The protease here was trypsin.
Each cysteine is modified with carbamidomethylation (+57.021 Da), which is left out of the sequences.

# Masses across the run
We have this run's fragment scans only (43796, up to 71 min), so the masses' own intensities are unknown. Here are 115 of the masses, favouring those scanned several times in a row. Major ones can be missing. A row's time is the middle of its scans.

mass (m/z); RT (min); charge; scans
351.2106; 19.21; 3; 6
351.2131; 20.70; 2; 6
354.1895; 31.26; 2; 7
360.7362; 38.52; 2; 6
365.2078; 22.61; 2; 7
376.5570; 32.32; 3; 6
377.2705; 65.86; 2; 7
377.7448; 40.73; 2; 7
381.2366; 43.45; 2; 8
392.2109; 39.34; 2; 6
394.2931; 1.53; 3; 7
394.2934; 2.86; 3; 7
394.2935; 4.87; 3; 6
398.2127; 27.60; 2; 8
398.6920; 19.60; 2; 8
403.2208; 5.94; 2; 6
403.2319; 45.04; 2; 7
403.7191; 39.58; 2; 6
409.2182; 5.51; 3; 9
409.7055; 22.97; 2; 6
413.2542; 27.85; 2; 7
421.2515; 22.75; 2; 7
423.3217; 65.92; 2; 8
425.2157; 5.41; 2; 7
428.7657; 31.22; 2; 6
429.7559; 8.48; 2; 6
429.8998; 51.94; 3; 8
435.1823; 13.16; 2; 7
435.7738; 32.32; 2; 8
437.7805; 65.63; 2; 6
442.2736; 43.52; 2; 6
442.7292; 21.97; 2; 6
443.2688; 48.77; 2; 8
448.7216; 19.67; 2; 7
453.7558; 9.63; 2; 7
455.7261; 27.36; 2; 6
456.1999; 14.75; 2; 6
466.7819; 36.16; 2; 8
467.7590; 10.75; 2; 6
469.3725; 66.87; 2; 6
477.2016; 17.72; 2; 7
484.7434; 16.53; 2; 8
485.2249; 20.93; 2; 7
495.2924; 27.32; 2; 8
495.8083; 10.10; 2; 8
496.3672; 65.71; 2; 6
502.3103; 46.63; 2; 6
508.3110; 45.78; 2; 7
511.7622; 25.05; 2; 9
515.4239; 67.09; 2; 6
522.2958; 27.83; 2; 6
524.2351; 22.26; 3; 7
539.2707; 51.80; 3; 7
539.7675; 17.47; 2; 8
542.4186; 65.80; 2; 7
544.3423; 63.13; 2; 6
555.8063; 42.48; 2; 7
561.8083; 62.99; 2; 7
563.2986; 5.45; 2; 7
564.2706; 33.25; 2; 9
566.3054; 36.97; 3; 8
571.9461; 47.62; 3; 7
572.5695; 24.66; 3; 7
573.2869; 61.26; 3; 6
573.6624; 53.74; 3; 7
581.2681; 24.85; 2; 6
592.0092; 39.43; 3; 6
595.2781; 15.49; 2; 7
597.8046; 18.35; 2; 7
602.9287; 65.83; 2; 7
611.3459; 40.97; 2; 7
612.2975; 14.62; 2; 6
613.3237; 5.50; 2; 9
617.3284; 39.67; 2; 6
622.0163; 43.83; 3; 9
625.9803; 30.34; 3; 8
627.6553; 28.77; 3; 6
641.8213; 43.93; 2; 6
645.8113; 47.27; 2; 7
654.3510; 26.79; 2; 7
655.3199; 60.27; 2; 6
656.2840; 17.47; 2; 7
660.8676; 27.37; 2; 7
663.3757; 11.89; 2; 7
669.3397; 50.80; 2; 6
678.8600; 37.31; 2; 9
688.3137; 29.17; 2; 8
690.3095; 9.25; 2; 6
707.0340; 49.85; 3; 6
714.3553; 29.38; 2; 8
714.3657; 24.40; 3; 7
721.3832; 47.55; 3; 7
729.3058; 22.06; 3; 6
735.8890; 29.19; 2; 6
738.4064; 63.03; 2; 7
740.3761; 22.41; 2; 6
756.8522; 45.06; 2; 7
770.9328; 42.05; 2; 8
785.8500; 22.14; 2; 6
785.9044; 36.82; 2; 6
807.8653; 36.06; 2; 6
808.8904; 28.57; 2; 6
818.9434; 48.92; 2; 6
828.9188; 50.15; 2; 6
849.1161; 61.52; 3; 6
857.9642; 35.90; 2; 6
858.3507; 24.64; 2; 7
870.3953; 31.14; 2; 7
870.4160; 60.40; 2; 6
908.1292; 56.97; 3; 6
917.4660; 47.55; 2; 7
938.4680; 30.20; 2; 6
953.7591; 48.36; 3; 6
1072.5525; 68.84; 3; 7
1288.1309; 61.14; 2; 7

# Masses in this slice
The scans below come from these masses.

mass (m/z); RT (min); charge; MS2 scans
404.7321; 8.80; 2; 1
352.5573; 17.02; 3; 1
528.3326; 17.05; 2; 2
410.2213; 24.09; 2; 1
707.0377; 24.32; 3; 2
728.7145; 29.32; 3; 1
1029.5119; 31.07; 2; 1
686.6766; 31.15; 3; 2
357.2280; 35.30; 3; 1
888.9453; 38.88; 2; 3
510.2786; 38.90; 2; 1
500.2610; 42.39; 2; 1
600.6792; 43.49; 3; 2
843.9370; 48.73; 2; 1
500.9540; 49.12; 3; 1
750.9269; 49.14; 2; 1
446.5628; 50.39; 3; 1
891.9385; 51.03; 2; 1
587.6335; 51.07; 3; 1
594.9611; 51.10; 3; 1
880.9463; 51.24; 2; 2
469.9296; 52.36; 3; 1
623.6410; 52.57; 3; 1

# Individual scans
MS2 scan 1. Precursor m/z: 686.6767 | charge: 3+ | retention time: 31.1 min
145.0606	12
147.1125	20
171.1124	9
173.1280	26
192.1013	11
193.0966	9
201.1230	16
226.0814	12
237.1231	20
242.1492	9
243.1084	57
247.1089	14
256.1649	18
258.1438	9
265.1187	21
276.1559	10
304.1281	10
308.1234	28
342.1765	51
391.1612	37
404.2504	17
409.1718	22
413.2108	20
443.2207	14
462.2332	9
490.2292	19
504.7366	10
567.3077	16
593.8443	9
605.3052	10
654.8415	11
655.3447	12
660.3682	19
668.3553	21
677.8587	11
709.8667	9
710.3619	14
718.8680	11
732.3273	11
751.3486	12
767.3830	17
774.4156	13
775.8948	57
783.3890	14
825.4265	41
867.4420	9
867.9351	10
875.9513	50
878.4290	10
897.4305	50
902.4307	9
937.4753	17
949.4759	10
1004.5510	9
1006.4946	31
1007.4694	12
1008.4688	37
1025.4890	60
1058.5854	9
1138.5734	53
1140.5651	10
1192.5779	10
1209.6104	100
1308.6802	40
What it could be:
1. SGYTVNQVAIQNDTYKEK	99%
Fragment ions: 147.1125 = y1 +K; 276.1559 = y2 +E; 404.2504 = y3 +K; 567.3077 = y4 +Y; 668.3553 = y5 +T; 783.3890 = y6 +D; 897.4305 = y7 +N; 1025.4890 = y8 +Q; 1138.5734 = y9 +I; 1209.6104 = y10 +A; 605.3052 = y10²⁺; 1308.6802 = y11 +V; 654.8415 = y11²⁺; 718.8680 = y12²⁺ +Q; 775.8948 = y13²⁺ +N; 825.4265 = y14²⁺ +V; 875.9513 = y15²⁺ +T; 145.0606 = b2 +SG; 308.1234 = b3 +Y; 409.1718 = b4 +T; 258.1438 = y2-H2O; 1007.4694 = y8-H2O; 1008.4688 = y8-NH3; 504.7366 = y8-NH3²⁺; 1192.5779 = y10-NH3; 709.8667 = y12-H2O²⁺; 710.3619 = y12-NH3²⁺; 767.3830 = y13-NH3²⁺; 867.4420 = y15-NH3²⁺; 391.1612 = b4-H2O; 490.2292 = b5-H2O; 732.3273 = b7-H2O; 902.4307 = b9-H2O; 171.1124 = VA internal; 173.1280 = TV-CO internal; 201.1230 = TV internal; 237.1231 = YT-CO internal; 242.1492 = IQ internal; 243.1084 = NQ internal; 247.1089 = YT-H2O internal; 265.1187 = YT internal; 342.1765 = VNQ internal; 413.2108 = NQVA internal; 655.3447 = y11²⁺ isotope

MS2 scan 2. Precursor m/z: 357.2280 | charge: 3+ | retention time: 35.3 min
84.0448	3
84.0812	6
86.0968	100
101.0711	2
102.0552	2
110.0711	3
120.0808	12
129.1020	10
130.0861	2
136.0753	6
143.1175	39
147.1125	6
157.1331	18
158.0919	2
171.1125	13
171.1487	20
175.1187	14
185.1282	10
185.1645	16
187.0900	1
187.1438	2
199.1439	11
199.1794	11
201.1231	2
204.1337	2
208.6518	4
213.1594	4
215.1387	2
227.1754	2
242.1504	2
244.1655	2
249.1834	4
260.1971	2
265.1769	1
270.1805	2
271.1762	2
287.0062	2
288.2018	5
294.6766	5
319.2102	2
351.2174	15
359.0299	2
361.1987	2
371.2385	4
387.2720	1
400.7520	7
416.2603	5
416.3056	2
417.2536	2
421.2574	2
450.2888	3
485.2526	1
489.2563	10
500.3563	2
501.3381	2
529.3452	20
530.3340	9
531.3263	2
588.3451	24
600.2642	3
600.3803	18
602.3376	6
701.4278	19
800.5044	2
What it could be:
1. GLVVIGDIKR	95%
Fragment ions: 175.1187 = y1 +R; 208.6518 = y3²⁺ +IK; 531.3263 = y4 +D; 588.3451 = y5 +G; 294.6766 = y5²⁺; 701.4278 = y6 +I; 351.2174 = y6²⁺; 800.5044 = y7 +V; 400.7520 = y7²⁺; 450.2888 = y8²⁺ +V; 171.1125 = b2 +GL; 270.1805 = b3 +V; 158.0919 = y1-NH3; 143.1175 = a2; 171.1487 = VV-CO internal; 185.1645 = LV-CO internal; 199.1439 = VV internal; 213.1594 = LV internal; 84.0812 = K-NH3 immonium; 86.0968 = L/I immonium

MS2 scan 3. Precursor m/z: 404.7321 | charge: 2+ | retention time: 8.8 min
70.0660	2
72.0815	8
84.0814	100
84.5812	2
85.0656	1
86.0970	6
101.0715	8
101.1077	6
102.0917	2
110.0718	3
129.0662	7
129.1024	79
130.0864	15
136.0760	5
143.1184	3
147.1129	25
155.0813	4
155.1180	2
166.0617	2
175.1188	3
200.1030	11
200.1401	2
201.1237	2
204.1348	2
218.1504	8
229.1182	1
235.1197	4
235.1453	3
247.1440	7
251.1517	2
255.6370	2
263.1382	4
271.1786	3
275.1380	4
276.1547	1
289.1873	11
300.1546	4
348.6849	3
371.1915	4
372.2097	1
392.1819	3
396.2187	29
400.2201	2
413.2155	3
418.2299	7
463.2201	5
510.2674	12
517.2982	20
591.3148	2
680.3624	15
What it could be:
1. KYVEAAK	99%
Fragment ions: 147.1129 = y1 +K; 218.1504 = y2 +A; 289.1873 = y3 +A; 418.2299 = y4 +E; 517.2982 = y5 +V; 680.3624 = y6 +Y; 591.3148 = b5; 129.1024 = y1-H2O; 130.0864 = y1-NH3; 200.1401 = y2-H2O; 201.1237 = y2-NH3; 271.1786 = y3-H2O; 400.2201 = y4-H2O; 275.1380 = b2-NH3; 101.1077 = a1; 396.2187 = precursor-NH3²⁺; 300.1546 = VEA internal; 371.1915 = VEAA internal; 392.1819 = YVE internal; 463.2201 = YVEA internal; 72.0815 = V immonium; 84.0814 = K-NH3 immonium; 136.0760 = Y immonium

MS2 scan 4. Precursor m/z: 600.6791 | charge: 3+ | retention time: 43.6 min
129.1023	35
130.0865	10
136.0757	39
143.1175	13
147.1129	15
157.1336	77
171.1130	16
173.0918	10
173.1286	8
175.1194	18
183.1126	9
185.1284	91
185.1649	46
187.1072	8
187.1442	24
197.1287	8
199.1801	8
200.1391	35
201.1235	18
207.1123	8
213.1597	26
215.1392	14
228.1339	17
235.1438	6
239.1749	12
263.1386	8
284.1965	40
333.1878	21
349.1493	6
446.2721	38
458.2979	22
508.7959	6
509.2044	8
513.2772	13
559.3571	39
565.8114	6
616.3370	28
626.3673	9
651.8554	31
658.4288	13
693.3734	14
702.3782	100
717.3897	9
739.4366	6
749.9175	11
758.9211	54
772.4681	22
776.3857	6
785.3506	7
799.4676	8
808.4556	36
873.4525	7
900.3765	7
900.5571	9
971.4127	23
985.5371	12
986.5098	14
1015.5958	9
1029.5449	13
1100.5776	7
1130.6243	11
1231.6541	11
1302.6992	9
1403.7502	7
What it could be:
1. ALVITATDDKNVILSAR	99%
Fragment ions: 175.1194 = y1 +R; 333.1878 = y3 +SA; 446.2721 = y4 +L; 559.3571 = y5 +I; 658.4288 = y6 +V; 772.4681 = y7 +N; 900.5571 = y8 +K; 1015.5958 = y9 +D; 1130.6243 = y10 +D; 565.8114 = y10²⁺; 1231.6541 = y11 +T; 616.3370 = y11²⁺; 1302.6992 = y12 +A; 651.8554 = y12²⁺; 1403.7502 = y13 +T; 702.3782 = y13²⁺; 758.9211 = y14²⁺ +I; 808.4556 = y15²⁺ +V; 185.1284 = b2 +AL; 284.1965 = b3 +V; 693.3734 = y13-H2O²⁺; 749.9175 = y14-H2O²⁺; 157.1336 = a2; 173.0918 = TA internal; 173.1286 = LS-CO internal; 183.1126 = LS-H2O internal; 185.1649 = LV-CO internal; 187.1442 = IT-CO internal; 197.1287 = IT-H2O internal; 201.1235 = LS internal; 213.1597 = LV internal; 215.1392 = IT internal

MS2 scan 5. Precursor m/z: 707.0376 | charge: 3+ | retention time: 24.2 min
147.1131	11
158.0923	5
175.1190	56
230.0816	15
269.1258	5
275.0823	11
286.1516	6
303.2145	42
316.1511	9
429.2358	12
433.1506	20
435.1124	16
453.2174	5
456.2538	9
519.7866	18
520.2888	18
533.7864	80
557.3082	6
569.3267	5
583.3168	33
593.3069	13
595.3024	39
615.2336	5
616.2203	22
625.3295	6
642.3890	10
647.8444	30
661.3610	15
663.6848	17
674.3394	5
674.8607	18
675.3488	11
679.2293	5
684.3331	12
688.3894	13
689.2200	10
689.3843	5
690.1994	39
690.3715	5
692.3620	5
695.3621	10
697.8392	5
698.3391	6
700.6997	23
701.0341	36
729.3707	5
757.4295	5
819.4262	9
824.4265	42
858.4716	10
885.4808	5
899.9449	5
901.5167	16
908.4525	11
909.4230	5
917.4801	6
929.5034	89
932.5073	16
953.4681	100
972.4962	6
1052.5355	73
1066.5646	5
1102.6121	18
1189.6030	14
What it could be:
1. ERGITISTAHVEYQTEKR as its M+1 isotope	99%
Fragment ions: 175.1190 = y1 +R; 303.2145 = y2 +K; 661.3610 = y5 +QTE; 824.4265 = y6 +Y; 953.4681 = y7 +E; 1052.5355 = y8 +V; 1189.6030 = y9 +H; 595.3024 = y9²⁺; 663.6848 = y17³⁺; 286.1516 = b2 +ER; 456.2538 = b4 +GI; 557.3082 = b5 +T; 757.4295 = b7 +IS; 858.4716 = b8 +T; 929.5034 = b9 +A; 1066.5646 = b10 +H; 533.7864 = b10²⁺; 583.3168 = b11²⁺ +V; 647.8444 = b12²⁺ +E; 729.3707 = b13²⁺ +Y; 908.4525 = b16²⁺ +QTE; 972.4962 = b17²⁺ +K; 158.0923 = y1-NH3; 269.1258 = b2-NH3; 899.9449 = b16-NH3²⁺; 901.5167 = a9; 700.6997 = precursor-H2O³⁺; 701.0341 = precursor-NH3³⁺

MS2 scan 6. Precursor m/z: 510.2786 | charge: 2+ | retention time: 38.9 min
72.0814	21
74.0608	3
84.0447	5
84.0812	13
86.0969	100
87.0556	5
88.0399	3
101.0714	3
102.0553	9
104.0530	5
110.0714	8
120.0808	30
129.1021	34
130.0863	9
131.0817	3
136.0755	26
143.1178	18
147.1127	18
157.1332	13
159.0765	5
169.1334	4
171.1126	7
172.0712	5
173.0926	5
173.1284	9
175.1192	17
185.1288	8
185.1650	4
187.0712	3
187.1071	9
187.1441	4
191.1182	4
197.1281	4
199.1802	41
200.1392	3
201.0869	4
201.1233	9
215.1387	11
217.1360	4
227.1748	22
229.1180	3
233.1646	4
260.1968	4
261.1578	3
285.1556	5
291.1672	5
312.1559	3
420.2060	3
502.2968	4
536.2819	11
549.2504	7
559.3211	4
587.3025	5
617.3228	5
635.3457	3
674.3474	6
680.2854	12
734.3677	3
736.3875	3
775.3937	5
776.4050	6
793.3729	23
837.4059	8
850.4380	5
What it could be:
1. LLLMEESGK	90%
Fragment ions: 147.1127 = y1 +K; 291.1672 = y3 +SG; 420.2060 = y4 +E; 549.2504 = y5 +E; 680.2854 = y6 +M; 793.3729 = y7 +L; 227.1748 = b2 +LL; 129.1021 = y1-H2O; 130.0863 = y1-NH3; 187.1071 = y2-NH3; 199.1802 = a2; 84.0447 = E-H2O immonium; 84.0812 = K-NH3 immonium; 86.0969 = L/I immonium; 102.0553 = E immonium; 104.0530 = M immonium

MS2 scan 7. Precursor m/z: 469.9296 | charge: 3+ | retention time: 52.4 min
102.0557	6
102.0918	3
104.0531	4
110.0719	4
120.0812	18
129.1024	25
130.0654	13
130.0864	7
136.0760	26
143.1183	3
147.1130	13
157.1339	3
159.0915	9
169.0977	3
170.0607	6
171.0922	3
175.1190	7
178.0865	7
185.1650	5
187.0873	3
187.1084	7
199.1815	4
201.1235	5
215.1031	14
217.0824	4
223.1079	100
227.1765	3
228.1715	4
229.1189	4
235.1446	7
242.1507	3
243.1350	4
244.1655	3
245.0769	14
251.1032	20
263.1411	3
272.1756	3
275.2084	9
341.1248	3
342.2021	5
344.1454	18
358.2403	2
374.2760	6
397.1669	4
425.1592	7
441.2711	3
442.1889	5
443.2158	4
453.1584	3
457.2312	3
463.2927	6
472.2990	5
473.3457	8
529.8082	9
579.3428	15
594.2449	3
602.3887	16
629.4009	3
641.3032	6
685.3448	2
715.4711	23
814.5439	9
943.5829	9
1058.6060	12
What it could be:
1. SYVDEVLEVVKK	99%
Fragment ions: 147.1130 = y1 +K; 275.2084 = y2 +K; 374.2760 = y3 +V; 473.3457 = y4 +V; 602.3887 = y5 +E; 715.4711 = y6 +L; 358.2403 = y6²⁺; 814.5439 = y7 +V; 943.5829 = y8 +E; 472.2990 = y8²⁺; 1058.6060 = y9 +D; 529.8082 = y9²⁺; 579.3428 = y10²⁺ +V; 251.1032 = b2 +SY; 594.2449 = b5 +VDE; 129.1024 = y1-H2O; 130.0864 = y1-NH3; 463.2927 = y8-H2O²⁺; 223.1079 = a2; 187.1084 = VD-CO internal; 201.1235 = EV-CO internal; 215.1031 = VD internal; 217.0824 = DE-CO internal; 228.1715 = VK internal; 229.1189 = EV internal; 235.1446 = YV-CO internal; 243.1350 = LE internal; 245.0769 = DE internal; 263.1411 = YV internal; 342.2021 = EVL internal; 344.1454 = VDE internal; 441.2711 = VLEV internal; 443.2158 = VDEV internal; 457.2312 = DEVL internal; 102.0557 = E immonium; 136.0760 = Y immonium

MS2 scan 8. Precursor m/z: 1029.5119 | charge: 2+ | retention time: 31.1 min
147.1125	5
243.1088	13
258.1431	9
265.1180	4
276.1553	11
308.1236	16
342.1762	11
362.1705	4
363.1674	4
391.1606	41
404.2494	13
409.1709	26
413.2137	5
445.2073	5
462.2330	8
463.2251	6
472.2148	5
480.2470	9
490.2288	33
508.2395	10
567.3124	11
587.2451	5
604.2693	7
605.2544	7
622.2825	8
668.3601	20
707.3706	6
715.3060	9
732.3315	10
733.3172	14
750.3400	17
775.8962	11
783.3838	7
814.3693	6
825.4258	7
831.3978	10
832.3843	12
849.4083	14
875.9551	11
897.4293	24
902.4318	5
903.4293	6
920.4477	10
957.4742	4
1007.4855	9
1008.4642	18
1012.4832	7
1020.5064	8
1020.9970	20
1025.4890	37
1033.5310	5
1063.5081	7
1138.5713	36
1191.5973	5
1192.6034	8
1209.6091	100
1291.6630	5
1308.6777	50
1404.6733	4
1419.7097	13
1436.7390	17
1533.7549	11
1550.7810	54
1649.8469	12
Same neutral mass as scan 1, at another charge and at about the same time. The peaks in common include scan 1's y7, y8, y9, y10, y11, y13²⁺, y14²⁺ and y15²⁺.
What it could be:
1. SGYTVNQVAIQNDTYKEK	99%
Fragment ions: 147.1125 = y1 +K; 276.1553 = y2 +E; 404.2494 = y3 +K; 567.3124 = y4 +Y; 668.3601 = y5 +T; 783.3838 = y6 +D; 897.4293 = y7 +N; 1025.4890 = y8 +Q; 1138.5713 = y9 +I; 1209.6091 = y10 +A; 1308.6777 = y11 +V; 1436.7390 = y12 +Q; 1550.7810 = y13 +N; 775.8962 = y13²⁺; 1649.8469 = y14 +V; 825.4258 = y14²⁺; 875.9551 = y15²⁺ +T; 957.4742 = y16²⁺ +Y; 308.1236 = b3 +SGY; 409.1709 = b4 +T; 508.2395 = b5 +V; 622.2825 = b6 +N; 750.3400 = b7 +Q; 849.4083 = b8 +V; 920.4477 = b9 +A; 1033.5310 = b10 +I; 258.1431 = y2-H2O; 1007.4855 = y8-H2O; 1008.4642 = y8-NH3; 1191.5973 = y10-H2O; 1419.7097 = y12-NH3; 1533.7549 = y13-NH3; 391.1606 = b4-H2O; 490.2288 = b5-H2O; 604.2693 = b6-H2O; 605.2544 = b6-NH3; 732.3315 = b7-H2O; 733.3172 = b7-NH3; 831.3978 = b8-H2O; 832.3843 = b8-NH3; 902.4318 = b9-H2O; 480.2470 = a5; 1020.5064 = precursor-H2O²⁺; 1020.9970 = precursor-NH3²⁺; 243.1088 = NQ internal; 265.1180 = YT internal; 342.1762 = VNQ internal; 413.2137 = NQVA internal; 903.4293 = b9-H2O isotope

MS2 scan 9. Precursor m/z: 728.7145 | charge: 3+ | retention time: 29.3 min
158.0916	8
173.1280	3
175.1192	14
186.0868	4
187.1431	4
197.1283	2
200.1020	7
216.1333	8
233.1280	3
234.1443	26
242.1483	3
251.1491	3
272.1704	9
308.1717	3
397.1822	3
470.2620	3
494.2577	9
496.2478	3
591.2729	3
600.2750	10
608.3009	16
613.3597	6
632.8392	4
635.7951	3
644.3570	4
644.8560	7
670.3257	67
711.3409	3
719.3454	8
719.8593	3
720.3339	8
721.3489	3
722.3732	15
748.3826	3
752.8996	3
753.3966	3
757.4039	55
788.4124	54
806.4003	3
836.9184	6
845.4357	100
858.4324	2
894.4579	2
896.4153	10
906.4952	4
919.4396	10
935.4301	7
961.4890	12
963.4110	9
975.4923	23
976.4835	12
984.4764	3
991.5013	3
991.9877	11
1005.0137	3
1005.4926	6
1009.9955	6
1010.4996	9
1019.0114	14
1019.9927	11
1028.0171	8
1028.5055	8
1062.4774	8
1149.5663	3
What it could be:
1. NAVNRDPEVIRPVDNPYSK as its M+1 isotope	90%
Fragment ions: 234.1443 = y2 +SK; 494.2577 = y4 +PY; 608.3009 = y5 +N; 919.4396 = y8 +PVD; 644.3570 = y11²⁺ +VIR; 757.4039 = y13²⁺ +PE; 186.0868 = b2 +NA; 670.3257 = b6; 896.4153 = b8 +PE; 632.8392 = b11²⁺ +VIR; 788.4124 = b14²⁺ +PVD; 845.4357 = b15²⁺ +N; 975.4923 = b17²⁺ +PY; 1019.0114 = b18²⁺ +S; 216.1333 = y2-H2O; 591.2729 = y5-NH3; 806.4003 = y14-NH3²⁺; 836.9184 = b15-NH3²⁺; 1009.9955 = b18-H2O²⁺; 1010.4996 = b18-NH3²⁺; 158.0916 = a2; 722.3732 = precursor-H2O³⁺; 197.1283 = PV internal; 644.8560 = y11²⁺ isotope

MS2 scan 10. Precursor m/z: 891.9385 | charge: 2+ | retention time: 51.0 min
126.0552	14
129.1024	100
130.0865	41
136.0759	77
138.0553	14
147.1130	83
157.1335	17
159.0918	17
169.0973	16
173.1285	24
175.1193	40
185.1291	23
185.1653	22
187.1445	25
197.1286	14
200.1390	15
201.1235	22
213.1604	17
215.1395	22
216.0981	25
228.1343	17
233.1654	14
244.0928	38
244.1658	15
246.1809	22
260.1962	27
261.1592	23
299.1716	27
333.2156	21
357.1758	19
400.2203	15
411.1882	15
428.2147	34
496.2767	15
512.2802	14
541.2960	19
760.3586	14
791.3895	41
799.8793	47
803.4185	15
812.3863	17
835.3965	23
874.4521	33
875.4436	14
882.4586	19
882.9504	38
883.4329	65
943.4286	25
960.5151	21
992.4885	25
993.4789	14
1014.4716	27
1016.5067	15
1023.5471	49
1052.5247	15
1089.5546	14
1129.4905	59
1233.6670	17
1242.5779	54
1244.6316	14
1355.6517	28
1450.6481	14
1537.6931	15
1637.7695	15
What it could be:
1. LANELLDAMNNTGASVK and a sodium ion in place of a proton (+21.982 Da), position not fixed by the fragments	90%
Fragment ions: 147.1130 = y1 +K; 246.1809 = y2 +V; 333.2156 = y3 +S; 992.4885 = y10; 1129.4905 = y11 +D[Cation:Na]; 1242.5779 = y12 +L; 1355.6517 = y13 +L; 799.8793 = y15²⁺ +NE; 835.3965 = y16²⁺ +A; 185.1291 = b2 +LA; 299.1716 = b3 +N; 428.2147 = b4 +E; 541.2960 = b5 +L; 791.3895 = b7 +LD[Cation:Na]; 993.4789 = b9 +AM; 1450.6481 = b14; 1537.6931 = b15 +S; 129.1024 = y1-H2O; 130.0865 = y1-NH3; 411.1882 = b4-NH3; 157.1335 = a2; 400.2203 = a4; 883.4329 = precursor-NH3²⁺; 216.0981 = NT internal; 244.0928 = NE internal; 357.1758 = NEL internal

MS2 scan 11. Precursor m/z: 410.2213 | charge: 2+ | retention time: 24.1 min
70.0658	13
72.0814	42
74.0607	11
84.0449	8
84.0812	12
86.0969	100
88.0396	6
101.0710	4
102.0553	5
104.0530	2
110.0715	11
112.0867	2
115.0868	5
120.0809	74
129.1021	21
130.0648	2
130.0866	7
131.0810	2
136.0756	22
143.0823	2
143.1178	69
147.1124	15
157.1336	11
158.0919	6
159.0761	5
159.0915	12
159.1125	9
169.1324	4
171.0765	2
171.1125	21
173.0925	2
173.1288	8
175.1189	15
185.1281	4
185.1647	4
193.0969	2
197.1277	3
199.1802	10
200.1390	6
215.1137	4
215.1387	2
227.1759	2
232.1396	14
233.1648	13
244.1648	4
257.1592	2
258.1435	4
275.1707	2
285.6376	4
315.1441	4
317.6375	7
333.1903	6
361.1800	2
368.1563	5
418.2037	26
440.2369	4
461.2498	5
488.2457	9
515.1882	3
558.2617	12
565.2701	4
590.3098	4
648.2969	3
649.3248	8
What it could be:
1. GLSTWQK	90%
Fragment ions: 147.1124 = y1 +K; 275.1707 = y2 +Q; 461.2498 = y3 +W; 649.3248 = y5 +ST; 171.1125 = b2 +GL; 258.1435 = b3 +S; 129.1021 = y1-H2O; 130.0866 = y1-NH3; 257.1592 = y2-H2O; 143.1178 = a2; 488.2457 = LSTW internal; 74.0607 = T immonium; 84.0449 = Q-NH3 immonium; 84.0812 = K-NH3 immonium; 86.0969 = L/I immonium; 101.0710 = Q immonium; 159.0915 = W immonium
Further peaks fit a co-eluting peptide: TEHM[Oxidation]FFGEGR (3+, m/z 409.51): 175.1189 = y1; 232.1396 = y2; 361.1800 = y3; 368.1563 = b3; 418.2037 = y4; 515.1882 = b4; 565.2701 = y5

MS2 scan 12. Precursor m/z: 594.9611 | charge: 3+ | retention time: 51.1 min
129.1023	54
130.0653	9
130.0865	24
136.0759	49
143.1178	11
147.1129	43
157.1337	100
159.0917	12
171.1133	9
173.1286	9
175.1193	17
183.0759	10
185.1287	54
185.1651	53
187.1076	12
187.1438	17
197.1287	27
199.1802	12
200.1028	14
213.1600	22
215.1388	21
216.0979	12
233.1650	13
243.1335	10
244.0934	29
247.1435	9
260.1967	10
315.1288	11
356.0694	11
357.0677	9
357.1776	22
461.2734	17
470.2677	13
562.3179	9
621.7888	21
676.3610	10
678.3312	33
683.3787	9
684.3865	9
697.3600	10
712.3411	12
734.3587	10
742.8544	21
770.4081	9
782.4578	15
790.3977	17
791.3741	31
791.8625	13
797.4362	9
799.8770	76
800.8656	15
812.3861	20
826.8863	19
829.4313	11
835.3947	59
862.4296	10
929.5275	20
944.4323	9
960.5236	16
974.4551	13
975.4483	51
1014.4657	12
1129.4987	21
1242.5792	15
The same neutral mass as scan 10, at another charge and at about the same time. The peaks in common include scan 10's b2, y1, y11, y12, y15²⁺ and y16²⁺.
What it could be:
1. LANELLDAMNNTGASVK with a sodium ion in place of a proton (+21.982 Da); the site is not settled	90%
Fragment ions: 147.1129 = y1 +K; 461.2734 = y5; 562.3179 = y6 +T; 676.3610 = y7 +N; 790.3977 = y8 +N; 1129.4987 = y11 +D[Cation:Na]AM; 1242.5792 = y12 +L; 621.7888 = y12²⁺; 678.3312 = y13²⁺ +L; 742.8544 = y14²⁺ +E; 799.8770 = y15²⁺ +N; 835.3947 = y16²⁺ +A; 185.1287 = b2 +LA; 862.4296 = b8; 129.1023 = y1-H2O; 130.0865 = y1-NH3; 791.3741 = y15-NH3²⁺; 826.8863 = y16-NH3²⁺; 975.4483 = b9-H2O; 157.1337 = a2; 187.1076 = SV internal; 215.1388 = EL-CO internal; 216.0979 = NT internal; 243.1335 = EL internal; 244.0934 = NE internal; 315.1288 = ANE internal; 357.1776 = NEL internal

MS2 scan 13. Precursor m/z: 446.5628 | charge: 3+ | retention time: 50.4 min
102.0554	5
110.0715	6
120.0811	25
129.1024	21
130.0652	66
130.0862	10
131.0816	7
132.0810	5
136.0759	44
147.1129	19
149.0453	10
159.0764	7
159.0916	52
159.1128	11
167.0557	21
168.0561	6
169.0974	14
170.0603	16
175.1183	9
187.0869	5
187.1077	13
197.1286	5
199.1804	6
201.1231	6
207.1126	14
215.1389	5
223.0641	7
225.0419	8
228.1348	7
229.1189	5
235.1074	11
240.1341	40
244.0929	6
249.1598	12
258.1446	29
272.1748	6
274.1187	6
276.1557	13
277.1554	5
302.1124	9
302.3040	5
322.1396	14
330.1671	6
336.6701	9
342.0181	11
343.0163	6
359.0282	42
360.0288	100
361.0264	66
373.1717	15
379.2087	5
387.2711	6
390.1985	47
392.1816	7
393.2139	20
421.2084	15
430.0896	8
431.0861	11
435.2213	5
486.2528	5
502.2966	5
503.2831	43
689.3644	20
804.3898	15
What it could be:
1. VSAYIDWINEK	99%
Fragment ions: 147.1129 = y1 +K; 276.1557 = y2 +E; 390.1985 = y3 +N; 503.2831 = y4 +I; 689.3644 = y5 +W; 804.3898 = y6 +D; 187.1077 = b2 +VS; 258.1446 = b3 +A; 421.2084 = b4 +Y; 129.1024 = y1-H2O; 130.0862 = y1-NH3; 373.1717 = y3-NH3; 187.0869 = y3-NH3²⁺; 486.2528 = y4-NH3; 336.6701 = y5-NH3²⁺; 169.0974 = b2-H2O; 240.1341 = b3-H2O; 159.1128 = a2; 393.2139 = a4; 322.1396 = SAY internal; 392.1816 = YID internal; 435.2213 = SAYI internal; 102.0554 = E immonium; 136.0759 = Y immonium; 159.0916 = W immonium

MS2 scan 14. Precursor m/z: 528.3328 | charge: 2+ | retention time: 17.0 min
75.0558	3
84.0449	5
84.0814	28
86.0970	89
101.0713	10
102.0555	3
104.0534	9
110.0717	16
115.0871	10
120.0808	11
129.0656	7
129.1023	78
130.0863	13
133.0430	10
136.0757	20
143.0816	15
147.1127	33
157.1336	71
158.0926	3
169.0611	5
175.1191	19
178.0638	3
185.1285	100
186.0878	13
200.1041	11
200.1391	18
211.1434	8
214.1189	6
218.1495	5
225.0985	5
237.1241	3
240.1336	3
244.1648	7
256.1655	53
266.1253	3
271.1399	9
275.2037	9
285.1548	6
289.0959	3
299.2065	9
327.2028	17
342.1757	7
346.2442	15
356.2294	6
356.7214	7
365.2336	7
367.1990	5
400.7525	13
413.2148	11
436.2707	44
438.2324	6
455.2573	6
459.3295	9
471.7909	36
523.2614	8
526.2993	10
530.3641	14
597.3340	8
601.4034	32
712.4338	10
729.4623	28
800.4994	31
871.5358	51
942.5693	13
What it could be:
1. LAAAQAAIAKK	99%
Fragment ions: 147.1127 = y1 +K; 275.2037 = y2 +K; 346.2442 = y3 +A; 459.3295 = y4 +I; 530.3641 = y5 +A; 601.4034 = y6 +A; 729.4623 = y7 +Q; 365.2336 = y7²⁺; 800.4994 = y8 +A; 400.7525 = y8²⁺; 871.5358 = y9 +A; 436.2707 = y9²⁺; 942.5693 = y10 +A; 471.7909 = y10²⁺; 185.1285 = b2 +LA; 256.1655 = b3 +A; 327.2028 = b4 +A; 455.2573 = b5 +Q; 526.2993 = b6 +A; 597.3340 = b7 +A; 129.1023 = y1-H2O; 130.0863 = y1-NH3; 712.4338 = y7-NH3; 356.7214 = y7-NH3²⁺; 438.2324 = b5-NH3; 157.1336 = a2; 299.2065 = a4; 115.0871 = AA-CO internal; 143.0816 = AA internal; 200.1041 = AQ internal; 200.1391 = AK internal; 214.1189 = AAA internal; 271.1399 = AAQ internal; 342.1757 = AAAQ internal; 84.0449 = Q-NH3 immonium; 84.0814 = K-NH3 immonium; 86.0970 = L/I immonium; 101.0713 = Q immonium

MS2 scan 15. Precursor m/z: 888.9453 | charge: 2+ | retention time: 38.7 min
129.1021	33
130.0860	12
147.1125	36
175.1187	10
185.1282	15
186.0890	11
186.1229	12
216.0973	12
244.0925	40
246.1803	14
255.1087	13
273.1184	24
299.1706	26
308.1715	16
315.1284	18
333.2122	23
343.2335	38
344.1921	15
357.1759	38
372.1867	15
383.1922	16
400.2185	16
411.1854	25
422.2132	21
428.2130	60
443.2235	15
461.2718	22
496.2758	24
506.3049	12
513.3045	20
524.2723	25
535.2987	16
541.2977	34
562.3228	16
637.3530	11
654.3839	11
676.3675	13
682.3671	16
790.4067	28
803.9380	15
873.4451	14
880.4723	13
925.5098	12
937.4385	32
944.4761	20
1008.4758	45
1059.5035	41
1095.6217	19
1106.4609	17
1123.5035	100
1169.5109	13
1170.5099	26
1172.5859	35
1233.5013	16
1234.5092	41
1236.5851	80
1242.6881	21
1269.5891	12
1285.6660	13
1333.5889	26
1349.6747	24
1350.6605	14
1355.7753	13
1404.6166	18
Compared with scan 12, this peptide measures about 5.99 Da lighter. Shared peaks include scan 12's b2, y1, y5, y6, y7 and y8. Shifted by that mass: scan 12's y11 to 1123.5035, y12 to 1236.5851.
What it could be:
1. LANELLDAM[Oxidation]NNTGASVK	99%
Fragment ions: 147.1125 = y1 +K; 246.1803 = y2 +V; 333.2122 = y3 +S; 461.2718 = y5 +GA; 562.3228 = y6 +T; 676.3675 = y7 +N; 790.4067 = y8 +N; 937.4385 = y9 +M[Oxidation]; 1008.4758 = y10 +A; 1123.5035 = y11 +D; 1236.5851 = y12 +L; 1349.6747 = y13 +L; 185.1282 = b2 +LA; 299.1706 = b3 +N; 428.2130 = b4 +E; 541.2977 = b5 +L; 654.3839 = b6 +L; 129.1021 = y1-H2O; 130.0860 = y1-NH3; 873.4451 = y9-CH4SO; 944.4761 = y10-CH4SO; 1059.5035 = y11-CH4SO; 1172.5859 = y12-CH4SO; 1285.6660 = y13-CH4SO; 411.1854 = b4-NH3; 524.2723 = b5-NH3; 637.3530 = b6-NH3; 400.2185 = a4; 513.3045 = a5; 186.0890 = AN internal; 216.0973 = NT internal; 244.0925 = NE internal; 255.1087 = NTG-H2O internal; 273.1184 = NTG internal; 315.1284 = ANE internal; 357.1759 = NEL internal
Further peaks fit a co-eluting peptide: LGHNLFGIYQKYPVK (2+, m/z 888.99): 308.1715 = b3; 343.2335 = y3; 422.2132 = b4; 535.2987 = b5; 682.3671 = b6; 925.5098 = y7; 1095.6217 = y9; 1242.6881 = y10; 1355.7753 = y11

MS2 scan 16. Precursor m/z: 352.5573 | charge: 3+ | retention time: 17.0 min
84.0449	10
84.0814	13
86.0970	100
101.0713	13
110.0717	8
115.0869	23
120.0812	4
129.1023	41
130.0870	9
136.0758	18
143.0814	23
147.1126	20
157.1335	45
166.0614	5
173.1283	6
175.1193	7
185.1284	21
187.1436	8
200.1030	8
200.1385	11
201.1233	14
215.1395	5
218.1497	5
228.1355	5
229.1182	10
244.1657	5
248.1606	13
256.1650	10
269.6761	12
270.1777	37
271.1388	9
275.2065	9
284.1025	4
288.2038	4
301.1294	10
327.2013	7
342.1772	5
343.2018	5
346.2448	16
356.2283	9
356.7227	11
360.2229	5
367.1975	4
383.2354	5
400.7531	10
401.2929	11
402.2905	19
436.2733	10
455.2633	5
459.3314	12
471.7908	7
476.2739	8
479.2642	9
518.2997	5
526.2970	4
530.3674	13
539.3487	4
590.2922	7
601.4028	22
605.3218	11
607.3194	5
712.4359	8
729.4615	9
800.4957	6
Same neutral mass as scan 14, at another charge and at about the same time. The peaks in common include scan 14's y4, y5, y6, y7, y8, y8²⁺, y9²⁺ and y10²⁺.
What it could be:
1. LAAAQAAIAKK	99%
Fragment ions: 147.1126 = y1 +K; 275.2065 = y2 +K; 346.2448 = y3 +A; 459.3314 = y4 +I; 530.3674 = y5 +A; 601.4028 = y6 +A; 729.4615 = y7 +Q; 800.4957 = y8 +A; 400.7531 = y8²⁺; 436.2733 = y9²⁺ +A; 471.7908 = y10²⁺ +A; 185.1284 = b2 +LA; 256.1650 = b3 +A; 327.2013 = b4 +A; 455.2633 = b5 +Q; 526.2970 = b6 +A; 129.1023 = y1-H2O; 130.0870 = y1-NH3; 712.4359 = y7-NH3; 356.7227 = y7-NH3²⁺; 157.1335 = a2; 115.0869 = AA-CO internal; 143.0814 = AA internal; 200.1030 = AQ internal; 200.1385 = AK internal; 271.1388 = AAQ internal; 342.1772 = AAAQ internal; 84.0449 = Q-NH3 immonium; 84.0814 = K-NH3 immonium; 86.0970 = L/I immonium; 101.0713 = Q immonium

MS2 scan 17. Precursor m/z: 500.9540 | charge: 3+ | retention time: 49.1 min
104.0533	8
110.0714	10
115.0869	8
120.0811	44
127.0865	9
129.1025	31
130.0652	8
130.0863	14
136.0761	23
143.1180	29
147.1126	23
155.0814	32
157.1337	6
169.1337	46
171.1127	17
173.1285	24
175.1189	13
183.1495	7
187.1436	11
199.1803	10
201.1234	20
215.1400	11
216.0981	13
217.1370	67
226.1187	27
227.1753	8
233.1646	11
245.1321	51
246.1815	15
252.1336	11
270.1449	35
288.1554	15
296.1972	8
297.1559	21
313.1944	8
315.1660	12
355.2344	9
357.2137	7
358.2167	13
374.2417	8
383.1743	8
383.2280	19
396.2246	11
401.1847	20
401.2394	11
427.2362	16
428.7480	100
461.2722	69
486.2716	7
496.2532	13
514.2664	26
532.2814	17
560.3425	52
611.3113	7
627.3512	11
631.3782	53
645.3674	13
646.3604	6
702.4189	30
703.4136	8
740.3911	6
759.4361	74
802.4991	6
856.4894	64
What it could be:
1. IMLSSLPGAAVSQVK	99%
Fragment ions: 147.1126 = y1 +K; 246.1815 = y2 +V; 374.2417 = y3 +Q; 461.2722 = y4 +S; 560.3425 = y5 +V; 631.3782 = y6 +A; 702.4189 = y7 +A; 759.4361 = y8 +G; 856.4894 = y9 +P; 428.7480 = y9²⁺; 245.1321 = b2 +IM; 358.2167 = b3 +L; 532.2814 = b5 +SS; 645.3674 = b6 +L; 129.1025 = y1-H2O; 130.0863 = y1-NH3; 357.2137 = y3-NH3; 427.2362 = b4-H2O; 514.2664 = b5-H2O; 627.3512 = b6-H2O; 217.1370 = a2; 127.0865 = PG-CO internal; 143.1180 = AV-CO internal; 155.0814 = PG internal; 171.1127 = AV internal; 173.1285 = LS-CO internal; 201.1234 = LS internal; 216.0981 = SQ internal; 226.1187 = PGA internal; 270.1449 = LSS-H2O internal; 288.1554 = LSS internal; 297.1559 = PGAA internal; 315.1660 = VSQ internal; 396.2246 = PGAAV internal; 401.2394 = LSSL internal; 104.0533 = M immonium

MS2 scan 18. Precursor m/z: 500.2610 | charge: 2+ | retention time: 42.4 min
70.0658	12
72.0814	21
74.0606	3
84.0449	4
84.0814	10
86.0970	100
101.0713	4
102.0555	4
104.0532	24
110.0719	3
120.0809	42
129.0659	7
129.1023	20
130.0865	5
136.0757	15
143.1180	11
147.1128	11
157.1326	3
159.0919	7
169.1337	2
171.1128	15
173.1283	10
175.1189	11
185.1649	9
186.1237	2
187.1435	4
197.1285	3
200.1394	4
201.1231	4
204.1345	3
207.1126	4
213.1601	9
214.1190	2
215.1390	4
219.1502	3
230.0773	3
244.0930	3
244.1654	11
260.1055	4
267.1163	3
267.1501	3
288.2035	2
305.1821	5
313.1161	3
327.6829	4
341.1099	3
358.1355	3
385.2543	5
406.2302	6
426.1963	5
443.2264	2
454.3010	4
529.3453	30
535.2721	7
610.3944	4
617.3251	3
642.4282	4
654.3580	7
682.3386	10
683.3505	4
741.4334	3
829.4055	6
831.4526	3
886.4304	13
What it could be:
1. IGFFETTGK	99%
Fragment ions: 147.1128 = y1 +K; 204.1345 = y2 +G; 305.1821 = y3 +T; 406.2302 = y4 +T; 535.2721 = y5 +E; 682.3386 = y6 +F; 829.4055 = y7 +F; 886.4304 = y8 +G; 171.1128 = b2 +IG; 129.1023 = y1-H2O; 130.0865 = y1-NH3; 186.1237 = y2-H2O; 143.1180 = a2; 74.0606 = T immonium; 84.0449 = E-H2O immonium; 84.0814 = K-NH3 immonium; 86.0970 = L/I immonium; 102.0555 = E immonium; 120.0809 = F immonium

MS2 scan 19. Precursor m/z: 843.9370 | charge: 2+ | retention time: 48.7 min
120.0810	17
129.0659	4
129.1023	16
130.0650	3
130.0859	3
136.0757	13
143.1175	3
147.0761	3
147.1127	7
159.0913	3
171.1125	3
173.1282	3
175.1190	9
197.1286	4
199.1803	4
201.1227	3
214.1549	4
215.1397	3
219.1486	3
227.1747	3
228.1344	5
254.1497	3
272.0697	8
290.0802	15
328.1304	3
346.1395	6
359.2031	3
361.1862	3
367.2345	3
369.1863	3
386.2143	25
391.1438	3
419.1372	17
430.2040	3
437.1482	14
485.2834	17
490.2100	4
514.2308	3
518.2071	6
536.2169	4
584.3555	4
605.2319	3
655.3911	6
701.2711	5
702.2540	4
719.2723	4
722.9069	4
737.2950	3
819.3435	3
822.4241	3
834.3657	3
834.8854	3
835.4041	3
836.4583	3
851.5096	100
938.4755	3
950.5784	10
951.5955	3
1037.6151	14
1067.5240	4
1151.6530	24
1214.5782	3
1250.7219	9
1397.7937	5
What it could be:
1. ECFVNSVPVAVVPNR	99%
Fragment ions: 175.1190 = y1 +R; 386.2143 = y3 +PN; 485.2834 = y4 +V; 584.3555 = y5 +V; 655.3911 = y6 +A; 851.5096 = y8 +PV; 950.5784 = y9 +V; 1037.6151 = y10 +S; 1151.6530 = y11 +N; 1250.7219 = y12 +V; 1397.7937 = y13 +F; 290.0802 = b2 +EC; 437.1482 = b3 +F; 536.2169 = b4 +V; 737.2950 = b6 +NS; 369.1863 = y3-NH3; 272.0697 = b2-H2O; 419.1372 = b3-H2O; 518.2071 = b4-H2O; 143.1175 = VA-CO internal; 171.1125 = VA internal; 197.1286 = VP internal; 361.1862 = FVN internal; 367.2345 = VPVA internal; 120.0810 = F immonium

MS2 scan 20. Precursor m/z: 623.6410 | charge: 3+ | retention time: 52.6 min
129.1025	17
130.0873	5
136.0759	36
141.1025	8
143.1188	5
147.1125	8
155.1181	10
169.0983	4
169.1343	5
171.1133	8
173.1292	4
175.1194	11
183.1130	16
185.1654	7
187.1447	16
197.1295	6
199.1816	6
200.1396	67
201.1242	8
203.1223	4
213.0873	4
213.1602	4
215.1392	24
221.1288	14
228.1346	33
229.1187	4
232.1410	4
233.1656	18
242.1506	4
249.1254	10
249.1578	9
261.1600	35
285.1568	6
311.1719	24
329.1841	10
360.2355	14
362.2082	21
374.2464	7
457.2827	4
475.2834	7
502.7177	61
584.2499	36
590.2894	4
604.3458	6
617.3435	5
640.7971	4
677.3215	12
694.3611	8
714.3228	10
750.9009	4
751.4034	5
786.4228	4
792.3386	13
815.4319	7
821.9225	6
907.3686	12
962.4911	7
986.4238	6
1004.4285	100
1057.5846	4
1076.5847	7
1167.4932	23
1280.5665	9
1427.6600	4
What it could be:
1. NLTLFLYPDDSDDKGR	99%
Fragment ions: 175.1194 = y1 +R; 232.1410 = y2 +G; 360.2355 = y3 +K; 590.2894 = y5 +DD; 677.3215 = y6 +S; 792.3386 = y7 +D; 907.3686 = y8 +D; 1004.4285 = y9 +P; 502.7177 = y9²⁺; 1167.4932 = y10 +Y; 584.2499 = y10²⁺; 1280.5665 = y11 +L; 640.7971 = y11²⁺; 1427.6600 = y12 +F; 714.3228 = y12²⁺; 228.1346 = b2 +NL; 329.1841 = b3 +T; 986.4238 = y9-H2O; 311.1719 = b3-H2O; 200.1396 = a2; 187.1447 = LT-CO internal; 197.1295 = LT-H2O internal; 213.0873 = PD internal; 215.1392 = LT internal; 233.1656 = LF-CO internal; 261.1600 = LF internal; 362.2082 = TLF internal; 374.2464 = LFL internal; 136.0759 = Y immonium

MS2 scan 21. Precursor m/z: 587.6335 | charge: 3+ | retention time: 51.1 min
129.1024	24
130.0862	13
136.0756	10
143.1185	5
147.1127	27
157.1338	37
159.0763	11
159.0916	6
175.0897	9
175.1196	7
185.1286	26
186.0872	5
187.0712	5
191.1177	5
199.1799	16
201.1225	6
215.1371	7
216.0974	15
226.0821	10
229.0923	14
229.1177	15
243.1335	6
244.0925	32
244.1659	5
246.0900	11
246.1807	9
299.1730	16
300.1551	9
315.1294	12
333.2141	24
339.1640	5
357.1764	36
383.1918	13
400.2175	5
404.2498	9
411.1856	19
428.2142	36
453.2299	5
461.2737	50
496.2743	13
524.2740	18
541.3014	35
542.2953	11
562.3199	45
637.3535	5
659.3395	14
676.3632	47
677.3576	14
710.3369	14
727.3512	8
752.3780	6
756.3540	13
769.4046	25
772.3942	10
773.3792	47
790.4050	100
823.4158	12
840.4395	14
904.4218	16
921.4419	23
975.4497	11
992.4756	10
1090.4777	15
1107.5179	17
Against scan 15, this peptide measures about 16.00 Da lighter. Recurring here: that scan's b5, y1, y2, y3, y5, y6, y7 and y8. Shifted by that mass: scan 15's y9 to 921.4419, y10 to 992.4756, y11 to 1107.5179.
What it could be:
1. LANELLDAMNNTGASVK	99%
Fragment ions: 147.1127 = y1 +K; 246.1807 = y2 +V; 333.2141 = y3 +S; 404.2498 = y4 +A; 461.2737 = y5 +G; 562.3199 = y6 +T; 676.3632 = y7 +N; 790.4050 = y8 +N; 921.4419 = y9 +M; 992.4756 = y10 +A; 1107.5179 = y11 +D; 185.1286 = b2 +LA; 299.1730 = b3 +N; 428.2142 = b4 +E; 541.3014 = b5 +L; 769.4046 = b7 +LD; 840.4395 = b8 +A; 129.1024 = y1-H2O; 130.0862 = y1-NH3; 659.3395 = y7-NH3; 772.3942 = y8-H2O; 773.3792 = y8-NH3; 904.4218 = y9-NH3; 975.4497 = y10-NH3; 1090.4777 = y11-NH3; 411.1856 = b4-NH3; 524.2740 = b5-NH3; 637.3535 = b6-NH3; 752.3780 = b7-NH3; 823.4158 = b8-NH3; 157.1338 = a2; 400.2175 = a4; 159.0763 = TG internal; 186.0872 = AN internal; 187.0712 = DA internal; 201.1225 = LD-CO internal; 215.1371 = EL-CO internal; 216.0974 = NT internal; 226.0821 = NE-H2O internal; 229.0923 = NN internal; 229.1177 = LD internal; 243.1335 = EL internal; 244.0925 = NE internal; 246.0900 = MN internal; 300.1551 = LDA internal; 315.1294 = ANE internal; 339.1640 = NEL-H2O internal; 357.1764 = NEL internal

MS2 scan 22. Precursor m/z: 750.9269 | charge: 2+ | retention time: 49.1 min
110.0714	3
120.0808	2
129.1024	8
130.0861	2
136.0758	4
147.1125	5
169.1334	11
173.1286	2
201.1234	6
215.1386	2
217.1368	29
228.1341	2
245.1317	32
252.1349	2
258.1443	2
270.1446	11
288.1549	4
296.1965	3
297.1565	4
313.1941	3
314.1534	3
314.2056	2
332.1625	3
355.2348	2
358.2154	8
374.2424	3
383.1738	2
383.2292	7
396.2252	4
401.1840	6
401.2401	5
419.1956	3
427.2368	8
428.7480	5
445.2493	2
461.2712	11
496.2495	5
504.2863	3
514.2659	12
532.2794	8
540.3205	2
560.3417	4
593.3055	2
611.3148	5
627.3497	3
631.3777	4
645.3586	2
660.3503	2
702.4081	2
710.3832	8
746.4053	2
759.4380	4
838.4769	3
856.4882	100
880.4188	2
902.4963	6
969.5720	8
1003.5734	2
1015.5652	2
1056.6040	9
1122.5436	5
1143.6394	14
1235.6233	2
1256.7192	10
The same neutral mass as scan 17, in a different charge state and at about the same time. Recurring here: that scan's y3, y4, y5, y6, y7, y8, y9 and y9²⁺.
What it could be:
1. IMLSSLPGAAVSQVK	99%
Fragment ions: 147.1125 = y1 +K; 374.2424 = y3 +QV; 461.2712 = y4 +S; 560.3417 = y5 +V; 631.3777 = y6 +A; 702.4081 = y7 +A; 759.4380 = y8 +G; 856.4882 = y9 +P; 428.7480 = y9²⁺; 969.5720 = y10 +L; 1056.6040 = y11 +S; 1143.6394 = y12 +S; 1256.7192 = y13 +L; 245.1317 = b2 +IM; 358.2154 = b3 +L; 445.2493 = b4 +S; 532.2794 = b5 +S; 645.3586 = b6 +L; 129.1024 = y1-H2O; 130.0861 = y1-NH3; 838.4769 = y9-H2O; 427.2368 = b4-H2O; 514.2659 = b5-H2O; 627.3497 = b6-H2O; 217.1368 = a2; 504.2863 = a5; 173.1286 = LS-CO internal; 201.1234 = LS internal; 228.1341 = QV internal; 258.1443 = AVS internal; 270.1446 = LSS-H2O internal; 288.1549 = LSS internal; 297.1565 = PGAA internal; 314.1534 = MLS-H2O internal; 332.1625 = MLS internal; 396.2252 = PGAAV internal; 401.2401 = LSSL internal; 419.1956 = MLSS internal
Further peaks fit a co-eluting peptide: GTLHLNDELEILGVKEDVQK (3+, m/z 750.74): 746.4053 = y6; 880.4188 = b8; 902.4963 = y8; 1122.5436 = b10; 1235.6233 = b11

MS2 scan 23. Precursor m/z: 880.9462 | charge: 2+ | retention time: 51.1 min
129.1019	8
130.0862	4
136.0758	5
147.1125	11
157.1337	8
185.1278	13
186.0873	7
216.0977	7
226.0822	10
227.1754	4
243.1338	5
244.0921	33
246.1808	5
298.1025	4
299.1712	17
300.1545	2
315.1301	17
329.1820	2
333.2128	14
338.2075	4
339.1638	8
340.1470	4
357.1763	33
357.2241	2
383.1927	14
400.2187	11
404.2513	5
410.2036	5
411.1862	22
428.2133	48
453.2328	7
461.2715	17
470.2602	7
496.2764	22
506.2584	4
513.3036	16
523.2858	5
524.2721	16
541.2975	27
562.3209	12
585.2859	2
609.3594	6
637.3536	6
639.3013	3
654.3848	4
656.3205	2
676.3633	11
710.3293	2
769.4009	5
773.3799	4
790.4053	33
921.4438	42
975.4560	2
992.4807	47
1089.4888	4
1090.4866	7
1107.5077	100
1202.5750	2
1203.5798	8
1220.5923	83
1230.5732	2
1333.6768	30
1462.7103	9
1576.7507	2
Same neutral mass as scan 21, in a different charge state and at about the same time. Shared peaks include that scan's y4, y5, y6, y7, y8, y9, y10 and y11.
What it could be:
1. LANELLDAMNNTGASVK	99%
Fragment ions: 147.1125 = y1 +K; 246.1808 = y2 +V; 333.2128 = y3 +S; 404.2513 = y4 +A; 461.2715 = y5 +G; 562.3209 = y6 +T; 676.3633 = y7 +N; 790.4053 = y8 +N; 921.4438 = y9 +M; 992.4807 = y10 +A; 1107.5077 = y11 +D; 1220.5923 = y12 +L; 1333.6768 = y13 +L; 1462.7103 = y14 +E; 1576.7507 = y15 +N; 185.1278 = b2 +LA; 299.1712 = b3 +N; 428.2133 = b4 +E; 541.2975 = b5 +L; 654.3848 = b6 +L; 769.4009 = b7 +D; 129.1019 = y1-H2O; 130.0862 = y1-NH3; 773.3799 = y8-NH3; 975.4560 = y10-NH3; 1089.4888 = y11-H2O; 1090.4866 = y11-NH3; 1202.5750 = y12-H2O; 410.2036 = b4-H2O; 411.1862 = b4-NH3; 523.2858 = b5-H2O; 524.2721 = b5-NH3; 637.3536 = b6-NH3; 157.1337 = a2; 400.2187 = a4; 513.3036 = a5; 186.0873 = AN internal; 216.0977 = NT internal; 226.0822 = NE-H2O internal; 227.1754 = LL internal; 243.1338 = EL internal; 244.0921 = NE internal; 300.1545 = LDA internal; 315.1301 = ANE internal; 339.1638 = NEL-H2O internal; 357.1763 = NEL internal; 470.2602 = NELL internal

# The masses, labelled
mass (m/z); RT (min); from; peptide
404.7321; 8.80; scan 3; KYVEAAK
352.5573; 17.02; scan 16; LAAAQAAIAKK
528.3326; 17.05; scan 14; LAAAQAAIAKK
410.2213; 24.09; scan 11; GLSTWQK
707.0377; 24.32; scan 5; ERGITISTAHVEYQTEKR as its M+1 isotope
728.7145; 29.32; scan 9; NAVNRDPEVIRPVDNPYSK as its M+1 isotope
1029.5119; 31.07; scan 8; SGYTVNQVAIQNDTYKEK
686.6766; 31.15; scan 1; SGYTVNQVAIQNDTYKEK
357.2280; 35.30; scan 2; GLVVIGDIKR
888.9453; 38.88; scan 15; LANELLDAM[Oxidation]NNTGASVK
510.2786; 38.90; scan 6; LLLMEESGK
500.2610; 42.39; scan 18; IGFFETTGK
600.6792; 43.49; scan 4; ALVITATDDKNVILSAR
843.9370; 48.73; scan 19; ECFVNSVPVAVVPNR
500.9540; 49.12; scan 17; IMLSSLPGAAVSQVK
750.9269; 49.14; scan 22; IMLSSLPGAAVSQVK
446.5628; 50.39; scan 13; VSAYIDWINEK
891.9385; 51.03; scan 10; LANELLDAMNNTGASVK, carrying a sodium ion in place of a proton (+21.982 Da) at an undetermined site
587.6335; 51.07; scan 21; LANELLDAMNNTGASVK
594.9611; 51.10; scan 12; LANELLDAMNNTGASVK with a sodium ion in place of a proton (+21.982 Da); the site is not settled
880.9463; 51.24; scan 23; LANELLDAMNNTGASVK
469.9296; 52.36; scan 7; SYVDEVLEVVKK
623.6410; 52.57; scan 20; NLTLFLYPDDSDDKGR